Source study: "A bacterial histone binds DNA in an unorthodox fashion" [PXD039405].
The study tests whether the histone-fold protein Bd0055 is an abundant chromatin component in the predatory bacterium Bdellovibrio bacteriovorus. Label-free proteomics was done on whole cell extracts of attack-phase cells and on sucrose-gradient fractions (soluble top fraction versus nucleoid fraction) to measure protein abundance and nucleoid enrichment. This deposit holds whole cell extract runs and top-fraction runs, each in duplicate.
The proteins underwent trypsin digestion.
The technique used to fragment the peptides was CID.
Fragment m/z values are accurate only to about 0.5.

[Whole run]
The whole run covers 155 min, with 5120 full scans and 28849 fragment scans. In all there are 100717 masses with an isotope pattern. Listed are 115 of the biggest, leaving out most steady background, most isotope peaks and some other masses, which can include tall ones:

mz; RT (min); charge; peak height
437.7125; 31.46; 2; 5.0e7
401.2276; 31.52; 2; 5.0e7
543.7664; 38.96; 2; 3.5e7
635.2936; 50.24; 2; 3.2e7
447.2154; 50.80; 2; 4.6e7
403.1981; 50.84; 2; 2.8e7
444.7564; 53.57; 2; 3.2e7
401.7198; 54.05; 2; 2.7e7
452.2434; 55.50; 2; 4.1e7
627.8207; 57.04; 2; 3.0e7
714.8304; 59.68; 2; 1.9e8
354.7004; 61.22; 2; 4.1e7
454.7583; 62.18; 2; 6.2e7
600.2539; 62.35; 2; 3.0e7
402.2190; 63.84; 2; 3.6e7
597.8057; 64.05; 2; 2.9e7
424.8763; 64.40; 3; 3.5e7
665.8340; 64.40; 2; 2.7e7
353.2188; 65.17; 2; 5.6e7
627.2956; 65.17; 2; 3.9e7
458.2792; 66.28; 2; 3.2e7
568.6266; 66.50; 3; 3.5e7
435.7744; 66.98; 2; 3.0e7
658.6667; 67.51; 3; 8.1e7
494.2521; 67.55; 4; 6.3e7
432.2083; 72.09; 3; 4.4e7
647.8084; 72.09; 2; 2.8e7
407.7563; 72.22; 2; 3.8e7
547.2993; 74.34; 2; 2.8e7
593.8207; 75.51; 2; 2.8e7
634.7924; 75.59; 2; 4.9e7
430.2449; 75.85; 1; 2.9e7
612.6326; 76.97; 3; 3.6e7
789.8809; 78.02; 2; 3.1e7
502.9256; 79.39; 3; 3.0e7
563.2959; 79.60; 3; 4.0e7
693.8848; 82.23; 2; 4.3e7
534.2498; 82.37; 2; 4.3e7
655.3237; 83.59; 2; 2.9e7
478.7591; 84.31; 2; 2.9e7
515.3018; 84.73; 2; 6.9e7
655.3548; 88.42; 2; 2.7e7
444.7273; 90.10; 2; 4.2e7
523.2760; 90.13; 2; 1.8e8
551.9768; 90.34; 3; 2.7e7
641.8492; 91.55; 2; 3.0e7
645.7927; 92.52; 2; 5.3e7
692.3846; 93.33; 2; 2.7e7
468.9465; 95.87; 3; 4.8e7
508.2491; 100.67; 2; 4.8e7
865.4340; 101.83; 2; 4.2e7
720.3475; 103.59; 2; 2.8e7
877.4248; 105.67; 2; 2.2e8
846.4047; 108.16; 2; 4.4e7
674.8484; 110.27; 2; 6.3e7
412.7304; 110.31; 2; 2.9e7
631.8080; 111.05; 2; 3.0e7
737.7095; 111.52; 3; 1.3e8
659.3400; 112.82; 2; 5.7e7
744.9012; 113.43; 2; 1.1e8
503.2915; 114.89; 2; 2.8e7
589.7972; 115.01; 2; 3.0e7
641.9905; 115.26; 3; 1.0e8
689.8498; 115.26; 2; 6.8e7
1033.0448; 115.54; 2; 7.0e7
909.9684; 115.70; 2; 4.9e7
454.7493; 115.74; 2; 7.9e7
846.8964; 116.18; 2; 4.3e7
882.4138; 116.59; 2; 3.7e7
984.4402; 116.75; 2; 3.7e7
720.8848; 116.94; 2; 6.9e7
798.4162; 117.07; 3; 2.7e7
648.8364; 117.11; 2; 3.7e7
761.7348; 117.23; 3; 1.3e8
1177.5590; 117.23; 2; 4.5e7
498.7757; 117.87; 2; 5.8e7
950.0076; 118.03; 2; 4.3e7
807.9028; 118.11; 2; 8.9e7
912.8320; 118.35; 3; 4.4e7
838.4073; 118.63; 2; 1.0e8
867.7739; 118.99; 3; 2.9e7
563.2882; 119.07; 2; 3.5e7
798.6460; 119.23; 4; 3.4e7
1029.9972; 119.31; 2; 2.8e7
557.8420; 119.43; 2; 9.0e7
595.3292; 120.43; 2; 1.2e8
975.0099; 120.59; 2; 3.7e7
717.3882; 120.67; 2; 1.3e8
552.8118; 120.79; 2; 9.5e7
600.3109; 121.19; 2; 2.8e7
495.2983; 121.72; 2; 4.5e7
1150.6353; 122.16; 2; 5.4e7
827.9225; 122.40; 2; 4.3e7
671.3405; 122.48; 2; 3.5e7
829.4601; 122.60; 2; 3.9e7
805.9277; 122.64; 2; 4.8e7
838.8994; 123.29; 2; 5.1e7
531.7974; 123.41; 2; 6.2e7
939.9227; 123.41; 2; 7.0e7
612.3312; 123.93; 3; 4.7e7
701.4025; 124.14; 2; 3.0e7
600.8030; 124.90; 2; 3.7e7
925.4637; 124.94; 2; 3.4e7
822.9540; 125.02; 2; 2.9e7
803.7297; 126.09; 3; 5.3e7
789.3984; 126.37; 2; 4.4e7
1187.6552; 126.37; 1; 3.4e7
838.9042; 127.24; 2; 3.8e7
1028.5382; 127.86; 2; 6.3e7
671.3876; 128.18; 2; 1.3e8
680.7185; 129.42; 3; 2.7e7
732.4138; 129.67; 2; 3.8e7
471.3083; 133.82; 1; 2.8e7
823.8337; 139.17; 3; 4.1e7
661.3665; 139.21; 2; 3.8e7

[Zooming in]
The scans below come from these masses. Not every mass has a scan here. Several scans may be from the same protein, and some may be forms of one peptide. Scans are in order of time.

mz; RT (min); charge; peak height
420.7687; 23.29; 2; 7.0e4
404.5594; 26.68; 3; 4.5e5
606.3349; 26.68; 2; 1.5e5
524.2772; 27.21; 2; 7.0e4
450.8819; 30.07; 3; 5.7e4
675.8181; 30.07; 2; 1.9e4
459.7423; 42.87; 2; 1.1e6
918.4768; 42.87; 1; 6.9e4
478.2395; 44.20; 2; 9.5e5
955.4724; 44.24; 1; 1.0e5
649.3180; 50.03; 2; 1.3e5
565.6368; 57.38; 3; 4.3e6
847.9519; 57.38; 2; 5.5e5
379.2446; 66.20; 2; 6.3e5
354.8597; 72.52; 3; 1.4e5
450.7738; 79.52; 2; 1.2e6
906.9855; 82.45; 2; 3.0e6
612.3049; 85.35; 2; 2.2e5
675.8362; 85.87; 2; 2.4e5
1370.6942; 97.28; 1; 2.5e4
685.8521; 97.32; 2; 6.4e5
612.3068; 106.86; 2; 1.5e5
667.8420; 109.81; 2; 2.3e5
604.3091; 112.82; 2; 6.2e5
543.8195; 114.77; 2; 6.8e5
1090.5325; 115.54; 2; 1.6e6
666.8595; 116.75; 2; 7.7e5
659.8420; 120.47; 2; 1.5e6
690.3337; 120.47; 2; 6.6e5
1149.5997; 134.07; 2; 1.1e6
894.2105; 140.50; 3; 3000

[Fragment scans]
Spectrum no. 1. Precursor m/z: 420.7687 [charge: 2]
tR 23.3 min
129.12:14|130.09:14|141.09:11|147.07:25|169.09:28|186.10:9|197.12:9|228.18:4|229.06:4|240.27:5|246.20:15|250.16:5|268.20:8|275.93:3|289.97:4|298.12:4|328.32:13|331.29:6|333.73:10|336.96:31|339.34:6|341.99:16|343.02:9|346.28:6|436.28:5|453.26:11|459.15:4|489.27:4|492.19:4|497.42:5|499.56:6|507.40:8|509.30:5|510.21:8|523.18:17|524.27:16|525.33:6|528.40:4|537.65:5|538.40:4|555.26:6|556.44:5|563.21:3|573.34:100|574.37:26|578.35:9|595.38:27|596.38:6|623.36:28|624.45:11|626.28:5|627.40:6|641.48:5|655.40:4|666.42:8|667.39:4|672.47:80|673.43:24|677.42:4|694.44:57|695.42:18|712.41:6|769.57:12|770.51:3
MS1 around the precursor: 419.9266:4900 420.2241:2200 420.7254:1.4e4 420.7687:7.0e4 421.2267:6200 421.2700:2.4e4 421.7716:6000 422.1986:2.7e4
Peaks accounted for:
573.34 y5
672.47 y6
694.44 b7
336.96 y6(2+)
169.09 b2
595.38 b6
574.37 y5 isotope
147.07 y1
673.43 y6 isotope
695.42 b7 isotope
246.20 y2
130.09 y1-NH3
129.12 y1-H2O
769.57 y7
141.09 a2
453.26 b4
578.35 b6-NH3
268.20 b3
666.42 a7
596.38 b6 isotope
250.16 b3-H2O
436.28 b4-NH3
240.27 a3
655.40 y6-NH3
677.42 b7-NH3
228.18 y2-H2O
770.51 y7 isotope
Interpretation: APVK[+57.0215]AAVK
How sure: 0.90
Source protein: Translation initiation factor IF-2 (infB, Q6MMS6)

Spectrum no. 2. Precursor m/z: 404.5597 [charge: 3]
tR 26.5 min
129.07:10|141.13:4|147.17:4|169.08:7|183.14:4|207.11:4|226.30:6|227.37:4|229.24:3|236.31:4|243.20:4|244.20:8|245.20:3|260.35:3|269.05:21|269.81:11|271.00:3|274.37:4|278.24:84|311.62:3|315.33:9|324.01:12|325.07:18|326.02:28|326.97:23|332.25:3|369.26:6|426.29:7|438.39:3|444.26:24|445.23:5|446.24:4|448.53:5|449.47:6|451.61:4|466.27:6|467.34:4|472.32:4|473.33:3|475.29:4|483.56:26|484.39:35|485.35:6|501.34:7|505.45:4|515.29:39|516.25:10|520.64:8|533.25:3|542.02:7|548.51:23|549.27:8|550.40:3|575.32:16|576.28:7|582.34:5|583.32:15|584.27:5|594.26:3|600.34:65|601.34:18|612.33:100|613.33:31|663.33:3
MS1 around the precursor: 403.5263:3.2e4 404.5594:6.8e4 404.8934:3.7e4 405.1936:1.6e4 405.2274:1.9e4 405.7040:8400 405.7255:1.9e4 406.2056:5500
Peaks accounted for:
612.33 y6
600.34 b5
515.29 y5
613.33 y6 isotope
444.26 y4
601.34 b5 isotope
583.32 b5-NH3
516.25 y5 isotope
129.07 y1-H2O or b2(2+)
315.33 y3
244.20 y2
426.29 y4-H2O
501.34 b4
584.27 b5-NH3 isotope
582.34 b5-H2O
445.23 y4 isotope
147.17 y1
229.24 a2
Interpretation: KKDEVPAEAPK
How sure: 0.99
Source protein: Translation initiation factor IF-2 (infB, Q6MMS6)

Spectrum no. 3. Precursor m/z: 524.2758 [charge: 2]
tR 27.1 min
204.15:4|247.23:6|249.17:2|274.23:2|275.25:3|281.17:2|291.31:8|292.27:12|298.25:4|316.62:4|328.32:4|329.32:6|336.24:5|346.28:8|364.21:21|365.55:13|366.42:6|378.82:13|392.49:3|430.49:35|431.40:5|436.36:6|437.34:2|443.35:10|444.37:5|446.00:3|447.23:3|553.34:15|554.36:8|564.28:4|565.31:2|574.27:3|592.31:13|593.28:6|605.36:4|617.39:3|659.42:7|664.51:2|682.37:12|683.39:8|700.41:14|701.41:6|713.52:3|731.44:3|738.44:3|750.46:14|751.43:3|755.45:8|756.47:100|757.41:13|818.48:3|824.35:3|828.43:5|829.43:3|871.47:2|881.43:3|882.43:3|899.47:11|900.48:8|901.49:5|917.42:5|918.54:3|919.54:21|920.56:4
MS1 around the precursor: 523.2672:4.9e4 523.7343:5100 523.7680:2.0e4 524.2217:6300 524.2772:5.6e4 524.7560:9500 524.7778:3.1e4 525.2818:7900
Peaks accounted for:
756.47 y7
919.54 y8
757.41 y7 isotope
378.82 y7(2+)
292.27 b2
443.35 y4
755.45 b7-H2O
346.28 y3
659.42 y6
329.32 y3-NH3
920.56 y8 isotope
328.32 y3-H2O
605.36 b5
738.44 y7-H2O
274.23 b2-H2O
Interpretation: KYPSEPAQK
How sure: 0.99
Source protein: Protease (Bd1077, Q6MNZ5)

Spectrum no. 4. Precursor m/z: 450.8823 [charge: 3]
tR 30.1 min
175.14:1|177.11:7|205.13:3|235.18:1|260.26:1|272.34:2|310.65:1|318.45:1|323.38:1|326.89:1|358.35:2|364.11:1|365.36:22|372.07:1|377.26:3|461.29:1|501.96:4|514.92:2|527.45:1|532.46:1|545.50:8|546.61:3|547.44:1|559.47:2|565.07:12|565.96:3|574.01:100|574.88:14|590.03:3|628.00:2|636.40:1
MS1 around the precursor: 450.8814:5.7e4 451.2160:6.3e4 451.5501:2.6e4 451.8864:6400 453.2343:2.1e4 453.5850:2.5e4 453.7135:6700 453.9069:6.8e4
Peaks accounted for:
574.01 y11(2+)
565.07 y11-H2O(2+) or y5
545.50 y10(2+)
177.11 a2
501.96 y9(2+)
205.13 b2
Interpretation: GFGSDNHAGVHPR
How sure: 0.99
Source protein: Low specificity L-threonine aldolase protein (lta, Q6MM36)

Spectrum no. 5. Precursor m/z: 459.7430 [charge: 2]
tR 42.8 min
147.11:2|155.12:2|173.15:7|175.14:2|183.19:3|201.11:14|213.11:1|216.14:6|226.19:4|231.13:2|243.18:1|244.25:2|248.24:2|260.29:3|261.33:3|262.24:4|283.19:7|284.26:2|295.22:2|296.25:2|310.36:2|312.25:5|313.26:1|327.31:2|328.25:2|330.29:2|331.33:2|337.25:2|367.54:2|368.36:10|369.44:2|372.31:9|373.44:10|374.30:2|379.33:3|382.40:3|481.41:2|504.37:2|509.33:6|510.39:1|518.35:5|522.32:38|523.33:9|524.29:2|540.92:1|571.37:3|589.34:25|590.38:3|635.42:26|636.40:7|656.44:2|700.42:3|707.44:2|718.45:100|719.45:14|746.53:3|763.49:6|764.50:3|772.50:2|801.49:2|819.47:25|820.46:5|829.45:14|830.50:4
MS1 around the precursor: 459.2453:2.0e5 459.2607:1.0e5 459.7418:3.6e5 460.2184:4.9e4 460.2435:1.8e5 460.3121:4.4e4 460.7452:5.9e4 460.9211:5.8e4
Peaks accounted for:
718.45 y6
589.34 y5
819.47 y7
719.45 y6 isotope
201.11 b2
372.31 y3-NH3
173.15 a2
518.35 y4
312.25 b3-H2O
820.46 y7 isotope
571.37 y5-H2O
590.38 y5 isotope
183.19 b2-H2O
700.42 y6-H2O
772.50 b7
801.49 y7-H2O
330.29 b3
147.11 y1
Interpretation: VTEAELEK
How sure: 0.98
Source protein: Protease (Bd1077, Q6MNZ5)

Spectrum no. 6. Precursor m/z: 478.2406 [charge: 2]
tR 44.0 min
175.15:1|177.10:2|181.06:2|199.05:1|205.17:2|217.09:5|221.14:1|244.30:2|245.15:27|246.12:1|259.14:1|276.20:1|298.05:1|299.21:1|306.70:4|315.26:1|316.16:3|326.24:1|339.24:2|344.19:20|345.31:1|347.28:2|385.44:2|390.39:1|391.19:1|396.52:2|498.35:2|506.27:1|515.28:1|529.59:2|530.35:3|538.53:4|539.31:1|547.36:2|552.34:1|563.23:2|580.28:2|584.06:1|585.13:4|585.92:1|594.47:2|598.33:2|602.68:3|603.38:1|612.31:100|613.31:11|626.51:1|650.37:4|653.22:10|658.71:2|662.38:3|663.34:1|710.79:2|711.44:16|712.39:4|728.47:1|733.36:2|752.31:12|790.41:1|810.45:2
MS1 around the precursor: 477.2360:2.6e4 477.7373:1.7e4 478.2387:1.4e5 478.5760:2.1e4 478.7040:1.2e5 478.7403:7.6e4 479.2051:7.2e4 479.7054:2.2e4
Relative to scan 2, this peptide measures about 256.19 Da lighter. Recurring here: that scan's y2 and y6. Shifted by that mass: scan 2's b4 to 245.15 (b2 here), b5 to 344.19 (b3 here).
Peaks accounted for:
612.31 y6
245.15 b2
344.19 b3
711.44 y7
613.31 y6 isotope
217.09 a2
306.70 y6(2+)
712.39 b7
316.16 a3
244.30 y2
Interpretation: DEVPAEAPK
How sure: 0.99
Source protein: Translation initiation factor IF-2 (infB, Q6MMS6)

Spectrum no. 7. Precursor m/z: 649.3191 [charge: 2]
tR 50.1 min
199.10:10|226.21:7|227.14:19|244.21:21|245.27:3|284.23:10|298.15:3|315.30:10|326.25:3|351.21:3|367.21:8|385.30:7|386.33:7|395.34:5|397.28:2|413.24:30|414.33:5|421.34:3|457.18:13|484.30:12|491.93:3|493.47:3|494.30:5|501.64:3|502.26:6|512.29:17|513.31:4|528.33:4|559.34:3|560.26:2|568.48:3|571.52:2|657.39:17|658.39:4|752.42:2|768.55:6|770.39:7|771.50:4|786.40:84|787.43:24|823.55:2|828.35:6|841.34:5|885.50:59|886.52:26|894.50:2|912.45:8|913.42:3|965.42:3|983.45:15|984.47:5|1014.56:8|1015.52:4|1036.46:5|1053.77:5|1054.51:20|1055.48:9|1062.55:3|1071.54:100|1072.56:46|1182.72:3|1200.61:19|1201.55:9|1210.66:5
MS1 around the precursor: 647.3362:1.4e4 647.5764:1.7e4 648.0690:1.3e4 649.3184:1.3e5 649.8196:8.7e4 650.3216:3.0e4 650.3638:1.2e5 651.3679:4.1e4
Peaks accounted for:
1071.54 y11
786.40 y8
885.50 y9
1072.56 y11 isotope
413.24 b4
886.52 y9 isotope
787.43 y8 isotope
244.21 y2
1054.51 b11
1200.61 y12
227.14 b2
512.29 b5
657.39 y7
983.45 b10
457.18 y5
484.30 a5
199.10 a2
284.23 b3
315.30 y3
1201.55 y12 isotope
1055.48 b11 isotope
1014.56 y10
912.45 b9
386.33 y4
770.39 b7
226.21 y2-H2O
494.30 b5-H2O
841.34 b8
395.34 b4-H2O
414.33 b4 isotope
1036.46 b11-H2O
984.47 b10 isotope
1015.52 y10 isotope
513.31 b5 isotope
528.33 y6
658.39 y7 isotope
771.50 b7 isotope
298.15 y3-NH3
913.42 b9 isotope
965.42 b10-H2O
894.50 b9-H2O
752.42 b7-H2O
Interpretation: PEGEVEEAAAAPK
How sure: 0.99
Source protein: Translation initiation factor IF-2 (infB, Q6MMS6)

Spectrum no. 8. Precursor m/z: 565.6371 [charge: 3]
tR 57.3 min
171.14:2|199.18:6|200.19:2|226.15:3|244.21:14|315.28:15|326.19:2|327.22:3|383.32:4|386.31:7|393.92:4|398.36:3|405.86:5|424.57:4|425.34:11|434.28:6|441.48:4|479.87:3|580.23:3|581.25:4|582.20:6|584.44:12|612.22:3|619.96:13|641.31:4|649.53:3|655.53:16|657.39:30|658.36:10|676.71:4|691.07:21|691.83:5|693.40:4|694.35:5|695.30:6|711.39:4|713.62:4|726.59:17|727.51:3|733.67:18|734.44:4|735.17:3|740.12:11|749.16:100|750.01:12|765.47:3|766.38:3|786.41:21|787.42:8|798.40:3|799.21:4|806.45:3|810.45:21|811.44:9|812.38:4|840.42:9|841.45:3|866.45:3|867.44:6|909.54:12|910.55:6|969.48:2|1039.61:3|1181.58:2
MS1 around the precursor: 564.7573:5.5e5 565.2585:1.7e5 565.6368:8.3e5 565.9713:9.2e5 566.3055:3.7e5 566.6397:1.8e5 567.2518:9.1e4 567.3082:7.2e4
Relative to scan 7, the neutral mass is about 397.27 Da heavier. The peaks in common include that scan's y2, y3, y4, y7 and y8. Shifted by that mass: that scan's b4 to 810.45 (b8 here), b5 to 909.54 (b9 here).
Peaks accounted for:
749.16 y15(2+)
657.39 y7
786.41 y8
810.45 b8
691.07 b14(2+)
726.59 b15(2+)
655.53 b13(2+)
315.28 y3
244.21 y2
619.96 b12(2+)
584.44 b11(2+)
909.54 b9
740.12 y15-H2O(2+)
658.36 y7 isotope
811.44 b8 isotope
787.42 y8 isotope
386.31 y4
910.55 b9 isotope
867.44 y9-H2O
199.18 b2
405.86 b8(2+)
393.92 y8(2+)
713.62 y14(2+)
649.53 y13(2+)
798.40 y16(2+)
398.36 b4
226.15 y2-H2O
171.14 a2
Interpretation: VVAKPEGEVEEAAAAPK
How sure: 0.99
Source protein: Translation initiation factor IF-2 (infB, Q6MMS6)

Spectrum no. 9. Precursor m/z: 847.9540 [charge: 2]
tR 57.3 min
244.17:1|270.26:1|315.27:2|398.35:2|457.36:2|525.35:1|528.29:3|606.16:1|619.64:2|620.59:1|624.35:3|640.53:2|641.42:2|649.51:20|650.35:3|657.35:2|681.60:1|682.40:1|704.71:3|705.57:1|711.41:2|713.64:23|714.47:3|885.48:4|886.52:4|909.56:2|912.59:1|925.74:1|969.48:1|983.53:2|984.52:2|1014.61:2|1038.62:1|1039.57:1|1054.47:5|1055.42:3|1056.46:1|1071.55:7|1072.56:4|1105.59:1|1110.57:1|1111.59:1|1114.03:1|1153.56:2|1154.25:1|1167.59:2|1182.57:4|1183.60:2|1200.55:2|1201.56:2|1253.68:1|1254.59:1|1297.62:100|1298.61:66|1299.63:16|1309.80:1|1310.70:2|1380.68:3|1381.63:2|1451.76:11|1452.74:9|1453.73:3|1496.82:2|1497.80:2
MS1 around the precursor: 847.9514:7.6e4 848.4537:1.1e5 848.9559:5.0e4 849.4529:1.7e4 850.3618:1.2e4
The same neutral mass as scan 8, at another charge and at about the same time. Shared peaks include that scan's y2, y7, y13(2+) and y14(2+).
Peaks accounted for:
1297.62 y13
1298.61 y13 isotope
713.64 y14(2+)
649.51 y13(2+)
1451.76 b15
1452.74 b15 isotope
1071.55 y11
1054.47 y11-NH3
1182.57 y12-H2O
1072.56 y11 isotope
885.48 y9
1055.42 y11-NH3 isotope
1380.68 b14
528.29 y6
624.35 b6
1381.63 b14 isotope
1200.55 y12
1201.56 y12 isotope
1497.80 y15 isotope
1496.82 y15
457.36 y5
1167.59 b11
657.35 y7
244.17 y2
Interpretation: VVAKPEGEVEEAAAAPK
How sure: 0.99
Source protein: Translation initiation factor IF-2 (infB, Q6MMS6)

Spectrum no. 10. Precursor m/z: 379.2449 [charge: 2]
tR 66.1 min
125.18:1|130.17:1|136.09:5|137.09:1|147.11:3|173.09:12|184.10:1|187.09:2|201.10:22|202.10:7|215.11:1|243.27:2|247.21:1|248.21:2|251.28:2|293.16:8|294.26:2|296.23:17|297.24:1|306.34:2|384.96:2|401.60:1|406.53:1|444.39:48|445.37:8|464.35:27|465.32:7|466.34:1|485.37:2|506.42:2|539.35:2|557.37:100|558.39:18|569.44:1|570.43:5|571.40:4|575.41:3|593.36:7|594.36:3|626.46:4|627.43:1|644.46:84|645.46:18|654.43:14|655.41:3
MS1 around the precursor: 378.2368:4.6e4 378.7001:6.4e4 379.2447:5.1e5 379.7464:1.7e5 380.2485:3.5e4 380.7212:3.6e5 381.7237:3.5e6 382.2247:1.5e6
Peaks accounted for:
557.37 y5
644.46 y6
444.39 y4
201.10 b2
645.46 y6 isotope
558.39 y5 isotope
296.23 b3-H2O
173.09 a2
445.37 y4 isotope
593.36 b6-H2O
626.46 y6-H2O
147.11 y1
Interpretation: ISLPVTK
How sure: 0.99
Source protein: Protease (Bd1077, Q6MNZ5)

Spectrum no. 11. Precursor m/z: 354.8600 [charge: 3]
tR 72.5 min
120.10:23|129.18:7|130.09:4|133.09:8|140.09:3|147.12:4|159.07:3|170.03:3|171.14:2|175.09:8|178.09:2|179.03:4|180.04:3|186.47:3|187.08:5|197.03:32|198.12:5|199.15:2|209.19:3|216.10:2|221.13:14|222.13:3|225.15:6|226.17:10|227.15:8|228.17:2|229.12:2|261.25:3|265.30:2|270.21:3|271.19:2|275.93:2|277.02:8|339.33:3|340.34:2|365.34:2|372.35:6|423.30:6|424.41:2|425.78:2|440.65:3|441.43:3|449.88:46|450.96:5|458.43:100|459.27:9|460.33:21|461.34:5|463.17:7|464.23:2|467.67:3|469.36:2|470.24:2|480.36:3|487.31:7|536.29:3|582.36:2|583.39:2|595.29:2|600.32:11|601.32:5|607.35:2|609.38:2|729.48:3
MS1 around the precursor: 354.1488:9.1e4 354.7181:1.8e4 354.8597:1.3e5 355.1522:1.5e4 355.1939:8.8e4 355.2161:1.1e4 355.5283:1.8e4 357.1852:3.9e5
Peaks accounted for:
458.43 y7(2+)
120.10 imm. F
600.32 y5
226.17 y2-H2O
487.31 y4
463.17 b3
372.35 y3
601.32 y5 isotope
147.12 y1
729.48 y6
159.07 imm. W
365.34 y6(2+)
464.23 b3 isotope
Interpretation: FWELDKPK
How sure: 0.99
Source protein: Aerobactin siderophore biosynthesis protein iucB (iucB, Q6MMQ1)

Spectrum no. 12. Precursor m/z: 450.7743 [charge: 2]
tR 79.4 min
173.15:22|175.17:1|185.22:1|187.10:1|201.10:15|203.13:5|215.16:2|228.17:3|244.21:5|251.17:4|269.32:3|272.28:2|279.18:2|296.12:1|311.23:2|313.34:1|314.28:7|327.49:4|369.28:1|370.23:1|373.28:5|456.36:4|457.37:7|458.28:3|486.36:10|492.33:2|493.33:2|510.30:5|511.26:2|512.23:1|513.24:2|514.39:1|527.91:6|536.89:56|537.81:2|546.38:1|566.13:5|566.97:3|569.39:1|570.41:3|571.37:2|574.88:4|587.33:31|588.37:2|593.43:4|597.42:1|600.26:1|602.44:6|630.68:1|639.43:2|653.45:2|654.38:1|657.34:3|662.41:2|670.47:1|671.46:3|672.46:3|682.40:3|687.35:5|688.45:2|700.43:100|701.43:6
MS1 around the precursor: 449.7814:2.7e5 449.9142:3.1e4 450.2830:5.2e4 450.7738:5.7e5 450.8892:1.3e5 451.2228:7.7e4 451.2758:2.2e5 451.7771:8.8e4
Peaks accounted for:
700.43 y6
587.33 y5
173.15 a2
201.10 b2
486.36 y4
314.28 b3
701.43 y6 isotope
244.21 y2
510.30 b5-H2O
373.28 y3
570.41 y5-NH3
682.40 y6-H2O
657.34 b6
588.37 y5 isotope
511.26 b5-H2O isotope
Interpretation: SIITLEPK
How sure: 0.99
Source protein: Protease (Bd1077, Q6MNZ5)

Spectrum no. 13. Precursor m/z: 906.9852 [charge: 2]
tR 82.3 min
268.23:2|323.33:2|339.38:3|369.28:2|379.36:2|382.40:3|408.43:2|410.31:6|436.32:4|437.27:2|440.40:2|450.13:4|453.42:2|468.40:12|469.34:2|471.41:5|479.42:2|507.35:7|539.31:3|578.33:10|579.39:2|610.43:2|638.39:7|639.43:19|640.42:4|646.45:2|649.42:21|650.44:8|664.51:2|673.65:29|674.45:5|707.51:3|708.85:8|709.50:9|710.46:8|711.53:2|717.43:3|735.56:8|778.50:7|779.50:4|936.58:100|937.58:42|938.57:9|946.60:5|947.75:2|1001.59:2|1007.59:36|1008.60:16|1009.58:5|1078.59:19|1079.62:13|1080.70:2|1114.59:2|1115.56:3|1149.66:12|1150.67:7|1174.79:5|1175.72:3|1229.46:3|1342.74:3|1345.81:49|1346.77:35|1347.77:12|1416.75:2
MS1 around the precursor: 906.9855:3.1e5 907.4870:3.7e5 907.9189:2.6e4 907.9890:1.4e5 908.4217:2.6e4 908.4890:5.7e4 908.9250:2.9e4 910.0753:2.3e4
Peaks accounted for:
936.58 y9
1345.81 y14
937.58 y9 isotope
1007.59 y10
1346.77 y14 isotope
673.65 y14(2+)
639.43 y6
1078.59 y11
1008.60 y10 isotope
1079.62 y11 isotope
1149.66 y12
468.40 b5
710.46 y7
735.56 b8
1150.67 y12 isotope
778.50 a9
471.41 y4
1174.79 b13
946.60 a11
640.42 y6 isotope
1175.72 b13 isotope
1342.74 b15
717.43 b8-H2O
707.51 a8
1416.75 y15
469.34 b5 isotope
646.45 b7-H2O
711.53 y7 isotope
Interpretation: EVPAAPVAAAPEAPAPQAR
How sure: 0.99
Source protein: Translation initiation factor IF-2 (infB, Q6MMS6)

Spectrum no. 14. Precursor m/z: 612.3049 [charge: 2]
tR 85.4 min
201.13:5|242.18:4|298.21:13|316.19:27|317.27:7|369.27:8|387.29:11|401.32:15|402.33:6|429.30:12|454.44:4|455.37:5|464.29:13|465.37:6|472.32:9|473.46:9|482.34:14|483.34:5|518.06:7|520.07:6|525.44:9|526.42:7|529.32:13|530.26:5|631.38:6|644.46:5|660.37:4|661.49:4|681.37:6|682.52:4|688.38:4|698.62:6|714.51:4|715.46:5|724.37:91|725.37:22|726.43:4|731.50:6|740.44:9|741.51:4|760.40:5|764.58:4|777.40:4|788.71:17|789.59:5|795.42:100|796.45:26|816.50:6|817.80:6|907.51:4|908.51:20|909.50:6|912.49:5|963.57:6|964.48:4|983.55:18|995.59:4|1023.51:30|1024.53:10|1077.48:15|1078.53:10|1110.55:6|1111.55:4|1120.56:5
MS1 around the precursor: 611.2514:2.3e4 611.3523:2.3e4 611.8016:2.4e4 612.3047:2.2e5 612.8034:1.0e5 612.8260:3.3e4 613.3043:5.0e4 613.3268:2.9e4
Peaks accounted for:
795.42 y7
724.37 y6
1023.51 y9
316.19 b3
796.45 y7 isotope
725.37 y6 isotope
908.51 y8
401.32 a4
1077.48 b10
482.34 b5-H2O
464.29 y4
298.21 b3-H2O
429.30 b4
1078.53 b10 isotope
1024.53 y9 isotope
472.32 a5
317.27 y3
1110.55 y10
631.38 b6
909.50 y8 isotope
465.37 y4 isotope
483.34 b5-H2O isotope
760.40 b7
201.13 b2
777.40 y7-H2O
907.51 b8
242.18 y2-H2O
964.48 b9
1111.55 y10 isotope
Interpretation: LSDLAMEM[+15.9949]GLK
How sure: 0.99
Source protein: Translation initiation factor IF-2 (infB, Q6MMS6)

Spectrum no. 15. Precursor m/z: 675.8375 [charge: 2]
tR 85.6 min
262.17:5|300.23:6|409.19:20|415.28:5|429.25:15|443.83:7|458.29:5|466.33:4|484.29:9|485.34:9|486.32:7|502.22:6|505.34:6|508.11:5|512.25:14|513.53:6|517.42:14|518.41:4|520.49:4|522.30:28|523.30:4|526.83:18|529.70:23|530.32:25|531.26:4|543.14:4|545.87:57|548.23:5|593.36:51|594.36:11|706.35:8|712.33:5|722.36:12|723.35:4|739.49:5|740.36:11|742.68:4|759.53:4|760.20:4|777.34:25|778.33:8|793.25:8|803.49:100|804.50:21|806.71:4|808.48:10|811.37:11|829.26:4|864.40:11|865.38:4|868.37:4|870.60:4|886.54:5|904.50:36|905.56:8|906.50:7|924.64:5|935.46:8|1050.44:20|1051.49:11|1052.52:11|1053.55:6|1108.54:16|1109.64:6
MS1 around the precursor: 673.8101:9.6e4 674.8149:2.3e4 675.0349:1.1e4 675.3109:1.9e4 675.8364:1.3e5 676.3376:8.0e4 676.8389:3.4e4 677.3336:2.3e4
Peaks accounted for:
803.49 y7
545.87 y10-H2O(2+)
593.36 y5
904.50 y8
522.30 y4
530.32 b5-H2O
804.50 y7 isotope
409.19 y3
1108.54 y10
429.25 b4-H2O
517.42 y9-H2O(2+)
740.36 b7-H2O
594.36 y5 isotope
811.37 b8-H2O
1051.49 y9
905.56 y8 isotope
706.35 y6
300.23 b3
1109.64 y10 isotope
505.34 y4-NH3
886.54 y8-H2O
924.64 b9-H2O
262.17 y2
548.23 b5
523.30 y4 isotope
Interpretation: EIGM[+15.9949]TPLALM[+15.9949]DK
How sure: 0.99
Source protein: Translation initiation factor IF-2 (infB, Q6MMS6)

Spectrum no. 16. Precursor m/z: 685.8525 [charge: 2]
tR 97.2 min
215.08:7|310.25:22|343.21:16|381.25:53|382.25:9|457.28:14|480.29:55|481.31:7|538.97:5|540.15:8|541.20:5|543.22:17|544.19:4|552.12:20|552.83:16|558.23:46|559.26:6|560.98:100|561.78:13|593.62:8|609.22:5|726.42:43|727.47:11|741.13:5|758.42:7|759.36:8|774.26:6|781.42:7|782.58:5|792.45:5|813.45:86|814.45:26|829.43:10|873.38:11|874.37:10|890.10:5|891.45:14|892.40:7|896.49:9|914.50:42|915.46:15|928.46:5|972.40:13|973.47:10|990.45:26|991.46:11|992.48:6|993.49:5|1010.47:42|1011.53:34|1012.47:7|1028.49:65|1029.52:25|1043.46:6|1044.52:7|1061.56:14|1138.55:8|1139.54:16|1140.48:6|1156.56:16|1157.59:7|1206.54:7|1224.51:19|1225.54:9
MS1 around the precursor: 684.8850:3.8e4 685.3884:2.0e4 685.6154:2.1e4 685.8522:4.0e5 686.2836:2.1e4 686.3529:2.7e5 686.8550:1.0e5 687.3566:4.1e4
Peaks accounted for:
813.45 y7
1028.49 y9
480.29 y4
381.25 y3
558.23 b5
726.42 y6
914.50 y8
814.45 y7 isotope
990.45 b9
1029.52 y9 isotope
310.25 y2
1224.51 b11
1139.54 y10-NH3
343.21 b3
1156.56 y10
915.46 y8 isotope
457.28 b4
1061.56 b10
891.45 b8
972.40 b9-H2O
727.47 y6 isotope
873.38 b8-H2O
991.46 b9 isotope
382.25 y3 isotope
896.49 y8-H2O
1225.54 b11 isotope
1138.55 y10-H2O
540.15 b5-H2O
1206.54 b11-H2O
1157.59 y10 isotope
481.31 y4 isotope
892.40 b8 isotope
215.08 b2
1044.52 b10-NH3
559.26 b5 isotope
1043.46 b10-H2O
774.26 b7-H2O
1140.48 y10-NH3 isotope
792.45 b7
Interpretation: DVQNTSFVVAYK
How sure: 0.99
Source protein: Protease (Bd1077, Q6MNZ5)

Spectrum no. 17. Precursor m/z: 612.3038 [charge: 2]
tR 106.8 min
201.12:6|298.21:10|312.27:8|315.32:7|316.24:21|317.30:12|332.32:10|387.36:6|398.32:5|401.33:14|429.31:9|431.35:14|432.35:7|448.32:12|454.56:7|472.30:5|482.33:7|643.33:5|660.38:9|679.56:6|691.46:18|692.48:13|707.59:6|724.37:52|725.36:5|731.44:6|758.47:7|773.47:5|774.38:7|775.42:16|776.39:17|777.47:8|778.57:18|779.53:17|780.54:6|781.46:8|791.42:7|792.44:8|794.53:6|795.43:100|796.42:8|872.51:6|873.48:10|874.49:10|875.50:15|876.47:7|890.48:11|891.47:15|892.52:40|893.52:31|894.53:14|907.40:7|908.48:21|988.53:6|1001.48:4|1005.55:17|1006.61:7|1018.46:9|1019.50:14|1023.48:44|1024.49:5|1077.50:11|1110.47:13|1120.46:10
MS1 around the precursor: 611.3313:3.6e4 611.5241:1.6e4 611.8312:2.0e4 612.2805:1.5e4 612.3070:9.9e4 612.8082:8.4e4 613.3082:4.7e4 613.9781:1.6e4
Same precursor as scan 14, but 21 min later. A modification may sit on another residue here, which would move the fragments between the two sites. Recurring here: that scan's b8, b10, y3, y6, y7, y8, y9 and y10.
Peaks accounted for:
795.43 y7
724.37 y6
1023.48 y9
316.24 b3
908.48 y8
1005.55 y9-H2O
776.39 b7
891.47 y8-NH3
431.35 y4-NH3
401.33 a4
1110.47 y10
448.32 y4
317.30 y3
1077.50 b10
890.48 y8-H2O
298.21 b3-H2O
429.31 b4
796.42 y7 isotope
758.47 b7-H2O
1006.61 y9-H2O isotope
482.33 b5-H2O
907.40 b8
201.12 b2
725.36 y6 isotope
1024.49 y9 isotope
472.30 a5
398.32 y7(2+)
Interpretation: LSDLAM[+15.9949]EMGLK
How sure: 0.99
Source protein: Translation initiation factor IF-2 (infB, Q6MMS6)

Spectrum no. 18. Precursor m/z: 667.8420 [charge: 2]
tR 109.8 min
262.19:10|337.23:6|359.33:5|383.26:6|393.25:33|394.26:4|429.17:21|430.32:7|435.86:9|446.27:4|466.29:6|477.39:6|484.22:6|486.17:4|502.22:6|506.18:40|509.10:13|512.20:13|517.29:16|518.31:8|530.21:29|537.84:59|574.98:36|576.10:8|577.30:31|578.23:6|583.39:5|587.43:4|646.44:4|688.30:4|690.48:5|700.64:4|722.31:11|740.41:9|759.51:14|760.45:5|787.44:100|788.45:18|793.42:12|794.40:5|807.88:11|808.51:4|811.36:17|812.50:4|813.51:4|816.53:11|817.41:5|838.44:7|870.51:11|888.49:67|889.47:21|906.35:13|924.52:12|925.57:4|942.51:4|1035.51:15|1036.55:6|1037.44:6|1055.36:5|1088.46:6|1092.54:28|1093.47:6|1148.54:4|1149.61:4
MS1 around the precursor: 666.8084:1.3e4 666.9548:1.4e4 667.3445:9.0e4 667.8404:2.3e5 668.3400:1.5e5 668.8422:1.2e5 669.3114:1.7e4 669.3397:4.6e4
Compared with scan 15, this peptide measures about 15.99 Da lighter. Shared peaks include scan 15's y2. Moved by the same mass: that scan's y3 to 393.25, y4 to 506.18, y5 to 577.30, y6 to 690.48, y7 to 787.44.
Peaks accounted for:
787.44 y7
888.49 y8
537.84 y10-H2O(2+)
506.18 y4
393.25 y3
577.30 y5
530.21 b5-H2O
1092.54 y10
429.17 b4-H2O
889.47 y8 isotope
788.45 y7 isotope
811.36 b8-H2O
1035.51 y9
924.52 b9-H2O
870.51 y8-H2O
262.19 y2
740.41 b7-H2O
435.86 y8-H2O(2+)
430.32 b4-H2O isotope
1093.47 y10 isotope
578.23 y5 isotope
1036.55 y9 isotope
690.48 y6
942.51 b9
812.50 b8-H2O isotope
925.57 b9-H2O isotope
Interpretation: EIGM[+15.9949]TPLALMDK
How sure: 0.99
Source protein: Translation initiation factor IF-2 (infB, Q6MMS6)

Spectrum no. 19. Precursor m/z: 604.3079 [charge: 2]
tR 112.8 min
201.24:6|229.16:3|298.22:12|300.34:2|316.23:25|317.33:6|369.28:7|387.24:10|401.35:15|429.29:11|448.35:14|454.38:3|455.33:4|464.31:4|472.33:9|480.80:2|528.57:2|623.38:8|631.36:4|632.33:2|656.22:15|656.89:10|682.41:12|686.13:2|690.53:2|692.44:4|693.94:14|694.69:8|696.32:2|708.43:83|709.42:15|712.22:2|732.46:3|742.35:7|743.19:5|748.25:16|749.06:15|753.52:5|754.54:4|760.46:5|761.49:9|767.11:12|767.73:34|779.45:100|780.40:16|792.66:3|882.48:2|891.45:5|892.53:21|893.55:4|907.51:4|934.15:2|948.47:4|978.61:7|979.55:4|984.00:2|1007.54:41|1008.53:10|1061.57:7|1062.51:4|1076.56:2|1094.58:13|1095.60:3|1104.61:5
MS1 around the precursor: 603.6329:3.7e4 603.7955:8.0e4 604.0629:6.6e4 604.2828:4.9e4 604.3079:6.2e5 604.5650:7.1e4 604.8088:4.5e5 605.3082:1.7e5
Against scan 17, the neutral mass is about 15.99 Da lighter. The peaks in common include that scan's b2, b3, b4 and y4. Shifted by that mass: that scan's b7 to 760.46, b8 to 891.45, b10 to 1061.57, y6 to 708.43, y7 to 779.45.
Peaks accounted for:
779.45 y7
708.43 y6
1007.54 y9
316.23 b3
892.53 y8
780.40 y7 isotope
401.35 a4
709.42 y6 isotope
448.35 y4
1094.58 y10
298.22 b3-H2O
429.29 b4
1008.53 y9 isotope
472.33 a5
761.49 y7-H2O
1061.57 b10
742.35 b7-H2O
201.24 b2
891.45 b8
760.46 b7
948.47 b9
631.36 b6
893.55 y8 isotope
1062.51 b10 isotope
1095.60 y10 isotope
732.46 a7
300.34 y3-NH3
1076.56 y10-H2O
Interpretation: LSDLAMEMGLK
How sure: 0.99
Source protein: Translation initiation factor IF-2 (infB, Q6MMS6)

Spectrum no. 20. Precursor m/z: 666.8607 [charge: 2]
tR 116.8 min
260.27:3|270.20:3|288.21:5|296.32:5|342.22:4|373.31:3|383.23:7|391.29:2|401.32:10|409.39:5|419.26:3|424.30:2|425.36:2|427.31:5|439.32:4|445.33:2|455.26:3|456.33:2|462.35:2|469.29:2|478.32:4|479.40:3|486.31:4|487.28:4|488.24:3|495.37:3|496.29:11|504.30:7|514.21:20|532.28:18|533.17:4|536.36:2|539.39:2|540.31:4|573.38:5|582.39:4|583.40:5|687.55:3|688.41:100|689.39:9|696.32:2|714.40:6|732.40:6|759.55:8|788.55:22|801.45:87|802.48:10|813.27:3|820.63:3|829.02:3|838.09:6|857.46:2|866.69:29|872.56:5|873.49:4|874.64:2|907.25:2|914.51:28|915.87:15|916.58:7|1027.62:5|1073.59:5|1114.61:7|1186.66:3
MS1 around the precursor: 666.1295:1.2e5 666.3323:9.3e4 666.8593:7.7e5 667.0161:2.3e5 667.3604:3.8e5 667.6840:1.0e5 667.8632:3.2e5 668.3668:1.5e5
Peaks accounted for:
688.41 y6
801.45 y7
914.51 y8
514.21 b5-H2O
532.28 b5
401.32 y7(2+) or b4-H2O
802.48 y7 isotope
689.39 y6 isotope
1114.61 y10
732.40 b7
714.40 b7-H2O
1027.62 y9
1073.59 b10
583.40 y5-H2O
288.21 b3-H2O
487.28 y4-NH3
486.31 y4-H2O
533.17 b5 isotope
260.27 y2
419.26 b4
1186.66 b11
391.29 a4
Interpretation: MSSLLISPEDLK
How sure: 0.99
Source protein: Protease (Bd1077, Q6MNZ5)

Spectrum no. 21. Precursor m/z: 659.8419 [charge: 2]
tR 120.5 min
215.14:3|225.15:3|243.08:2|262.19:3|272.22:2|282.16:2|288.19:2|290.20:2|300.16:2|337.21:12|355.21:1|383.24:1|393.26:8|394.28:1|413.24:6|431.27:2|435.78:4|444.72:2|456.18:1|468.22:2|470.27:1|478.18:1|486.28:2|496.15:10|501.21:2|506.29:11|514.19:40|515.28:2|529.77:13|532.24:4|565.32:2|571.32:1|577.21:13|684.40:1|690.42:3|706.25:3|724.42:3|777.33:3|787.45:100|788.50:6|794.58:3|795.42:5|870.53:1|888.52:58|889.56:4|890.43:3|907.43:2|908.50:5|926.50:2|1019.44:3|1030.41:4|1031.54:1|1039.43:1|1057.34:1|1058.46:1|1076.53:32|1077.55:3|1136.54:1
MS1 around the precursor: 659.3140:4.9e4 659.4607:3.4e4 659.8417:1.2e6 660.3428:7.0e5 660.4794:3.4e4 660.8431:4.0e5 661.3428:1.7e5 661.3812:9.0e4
Against scan 18, this peptide measures about 16.00 Da lighter. Recurring here: that scan's y2, y3, y4, y5, y6, y7 and y8. Moved by the same mass: scan 18's b9 to 926.50, y9 to 1019.44, y10 to 1076.53.
Peaks accounted for:
787.45 y7
888.52 y8
514.19 b5-H2O
1076.53 y10
577.21 y5
529.77 y10-H2O(2+)
506.29 y4
393.26 y3
788.50 y7 isotope
413.24 b4-H2O
795.42 b8-H2O
908.50 b9-H2O
435.78 y8-H2O(2+)
532.24 b5
889.56 y8 isotope
1077.55 y10 isotope
215.14 a2
690.42 y6
225.15 b2-H2O
724.42 b7-H2O
1019.44 y9
262.19 y2
243.08 b2
444.72 y8(2+)
282.16 b3-H2O
300.16 b3
926.50 b9
515.28 b5-H2O isotope
394.28 y3 isotope
Interpretation: EIGMTPLALMDK
How sure: 0.99
Source protein: Translation initiation factor IF-2 (infB, Q6MMS6)

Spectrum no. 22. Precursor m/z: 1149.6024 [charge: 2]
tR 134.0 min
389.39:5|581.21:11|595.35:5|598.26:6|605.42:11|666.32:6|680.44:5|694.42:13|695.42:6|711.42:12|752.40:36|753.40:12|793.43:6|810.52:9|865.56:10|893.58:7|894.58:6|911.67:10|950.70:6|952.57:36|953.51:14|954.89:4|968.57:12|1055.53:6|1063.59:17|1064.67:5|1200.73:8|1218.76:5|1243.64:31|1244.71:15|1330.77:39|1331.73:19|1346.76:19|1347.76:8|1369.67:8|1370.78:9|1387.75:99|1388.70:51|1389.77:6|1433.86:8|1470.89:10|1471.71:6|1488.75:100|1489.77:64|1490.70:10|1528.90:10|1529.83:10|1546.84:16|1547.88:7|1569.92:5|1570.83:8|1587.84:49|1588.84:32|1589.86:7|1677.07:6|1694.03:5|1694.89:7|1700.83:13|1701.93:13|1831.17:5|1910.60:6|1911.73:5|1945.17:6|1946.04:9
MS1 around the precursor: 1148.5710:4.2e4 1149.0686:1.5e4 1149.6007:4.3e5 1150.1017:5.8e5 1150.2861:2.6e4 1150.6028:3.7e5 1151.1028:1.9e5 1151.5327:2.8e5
Peaks accounted for:
1488.75 y13
1387.75 y12
1489.77 y13 isotope
1388.70 y12 isotope
1587.84 y14
1330.77 y11
752.40 y6
952.57 y8
1588.84 y14 isotope
1243.64 y10
1331.73 y11 isotope
1346.76 b13
1063.59 y9-NH3
1546.84 b15
1244.71 y10 isotope
953.51 y8 isotope
1700.83 y15
694.42 b7-NH3
1701.93 y15 isotope
968.57 b10
711.42 b7
753.40 y6 isotope
581.21 b6-NH3
605.42 y5
865.56 y7
911.67 b9
1528.90 b15-H2O
810.52 b8
1200.73 b12-H2O
1347.76 b13 isotope
1570.83 y14-NH3
1433.86 b14
1369.67 y12-H2O
893.58 b9-H2O
1547.88 b15 isotope
1694.89 b16 isotope
793.43 b8-NH3
1055.53 b11
950.70 b10-H2O
695.42 b7-NH3 isotope
666.32 y11(2+)
598.26 b6
1218.76 b12
1569.92 y14-H2O
1694.03 b16
1064.67 y9-NH3 isotope
389.39 y3
Interpretation: ALAVNEIVTGSYQSLFTDLEK
How sure: 0.99
Source protein: Protease (Bd1077, Q6MNZ5)

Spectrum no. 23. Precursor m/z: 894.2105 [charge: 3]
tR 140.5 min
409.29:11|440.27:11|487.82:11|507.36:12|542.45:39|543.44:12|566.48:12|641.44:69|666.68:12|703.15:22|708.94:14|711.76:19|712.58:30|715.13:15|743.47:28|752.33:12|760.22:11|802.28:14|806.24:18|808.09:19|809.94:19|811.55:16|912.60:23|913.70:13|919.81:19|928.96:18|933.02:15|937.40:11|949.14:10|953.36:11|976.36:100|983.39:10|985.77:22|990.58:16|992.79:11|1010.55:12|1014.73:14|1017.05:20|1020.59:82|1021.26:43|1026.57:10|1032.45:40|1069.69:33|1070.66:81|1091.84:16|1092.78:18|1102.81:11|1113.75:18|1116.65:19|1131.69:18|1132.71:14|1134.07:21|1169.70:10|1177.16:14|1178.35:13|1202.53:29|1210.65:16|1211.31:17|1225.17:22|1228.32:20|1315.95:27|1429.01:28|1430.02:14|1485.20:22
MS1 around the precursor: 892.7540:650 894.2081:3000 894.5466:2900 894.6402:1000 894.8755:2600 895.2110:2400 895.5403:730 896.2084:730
Peaks accounted for: -
Interpretation: no reliable match

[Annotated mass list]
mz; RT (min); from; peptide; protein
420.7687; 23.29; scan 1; APVK[+57.0215]AAVK; infB
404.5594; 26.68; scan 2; KKDEVPAEAPK; infB
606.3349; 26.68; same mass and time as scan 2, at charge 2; KKDEVPAEAPK; infB
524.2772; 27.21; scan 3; KYPSEPAQK; Protease (Q6MNZ5)
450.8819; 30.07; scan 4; GFGSDNHAGVHPR; lta
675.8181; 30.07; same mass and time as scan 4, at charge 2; GFGSDNHAGVHPR; lta
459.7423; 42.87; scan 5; VTEAELEK; Protease (Q6MNZ5)
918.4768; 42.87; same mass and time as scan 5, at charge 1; VTEAELEK; Protease (Q6MNZ5)
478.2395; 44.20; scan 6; DEVPAEAPK; infB
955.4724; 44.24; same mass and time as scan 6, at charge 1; DEVPAEAPK; infB
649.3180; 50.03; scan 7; PEGEVEEAAAAPK; infB
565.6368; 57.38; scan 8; VVAKPEGEVEEAAAAPK; infB
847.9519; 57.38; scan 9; VVAKPEGEVEEAAAAPK; infB
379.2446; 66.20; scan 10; ISLPVTK; Protease (Q6MNZ5)
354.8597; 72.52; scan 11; FWELDKPK; iucB
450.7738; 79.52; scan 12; SIITLEPK; Protease (Q6MNZ5)
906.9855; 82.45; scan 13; EVPAAPVAAAPEAPAPQAR; infB
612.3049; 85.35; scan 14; LSDLAMEM[+15.9949]GLK; infB
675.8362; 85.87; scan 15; EIGM[+15.9949]TPLALM[+15.9949]DK; infB
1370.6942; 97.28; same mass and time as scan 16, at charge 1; DVQNTSFVVAYK; Protease (Q6MNZ5)
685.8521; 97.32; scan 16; DVQNTSFVVAYK; Protease (Q6MNZ5)
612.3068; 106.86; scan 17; LSDLAM[+15.9949]EMGLK; infB
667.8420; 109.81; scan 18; EIGM[+15.9949]TPLALMDK; infB
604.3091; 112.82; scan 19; LSDLAMEMGLK; infB
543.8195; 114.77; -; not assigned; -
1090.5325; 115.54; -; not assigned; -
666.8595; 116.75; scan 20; MSSLLISPEDLK; Protease (Q6MNZ5)
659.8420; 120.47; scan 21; EIGMTPLALMDK; infB
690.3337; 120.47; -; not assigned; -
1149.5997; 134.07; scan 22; ALAVNEIVTGSYQSLFTDLEK; Protease (Q6MNZ5)
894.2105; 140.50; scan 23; not assigned; -

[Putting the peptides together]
- Scans 1, 2, 6, 7, 8, 9, 13, 14, 15, 17, 18, 19 and 21: 8 peptides of Translation initiation factor IF-2 (infB, Q6MMS6). These scans cover residues 12-23, 99-109, 112-128, 162-169, 186-204 and 397-407 of its 975 residues.
- Scans 3, 5, 10, 12, 16, 20 and 22: 7 peptides of Protease (Bd1077, Q6MNZ5). These scans cover residues 48-54, 156-167, 268-276, 286-297, 382-389, 411-431 and 454-461 of its 466 residues.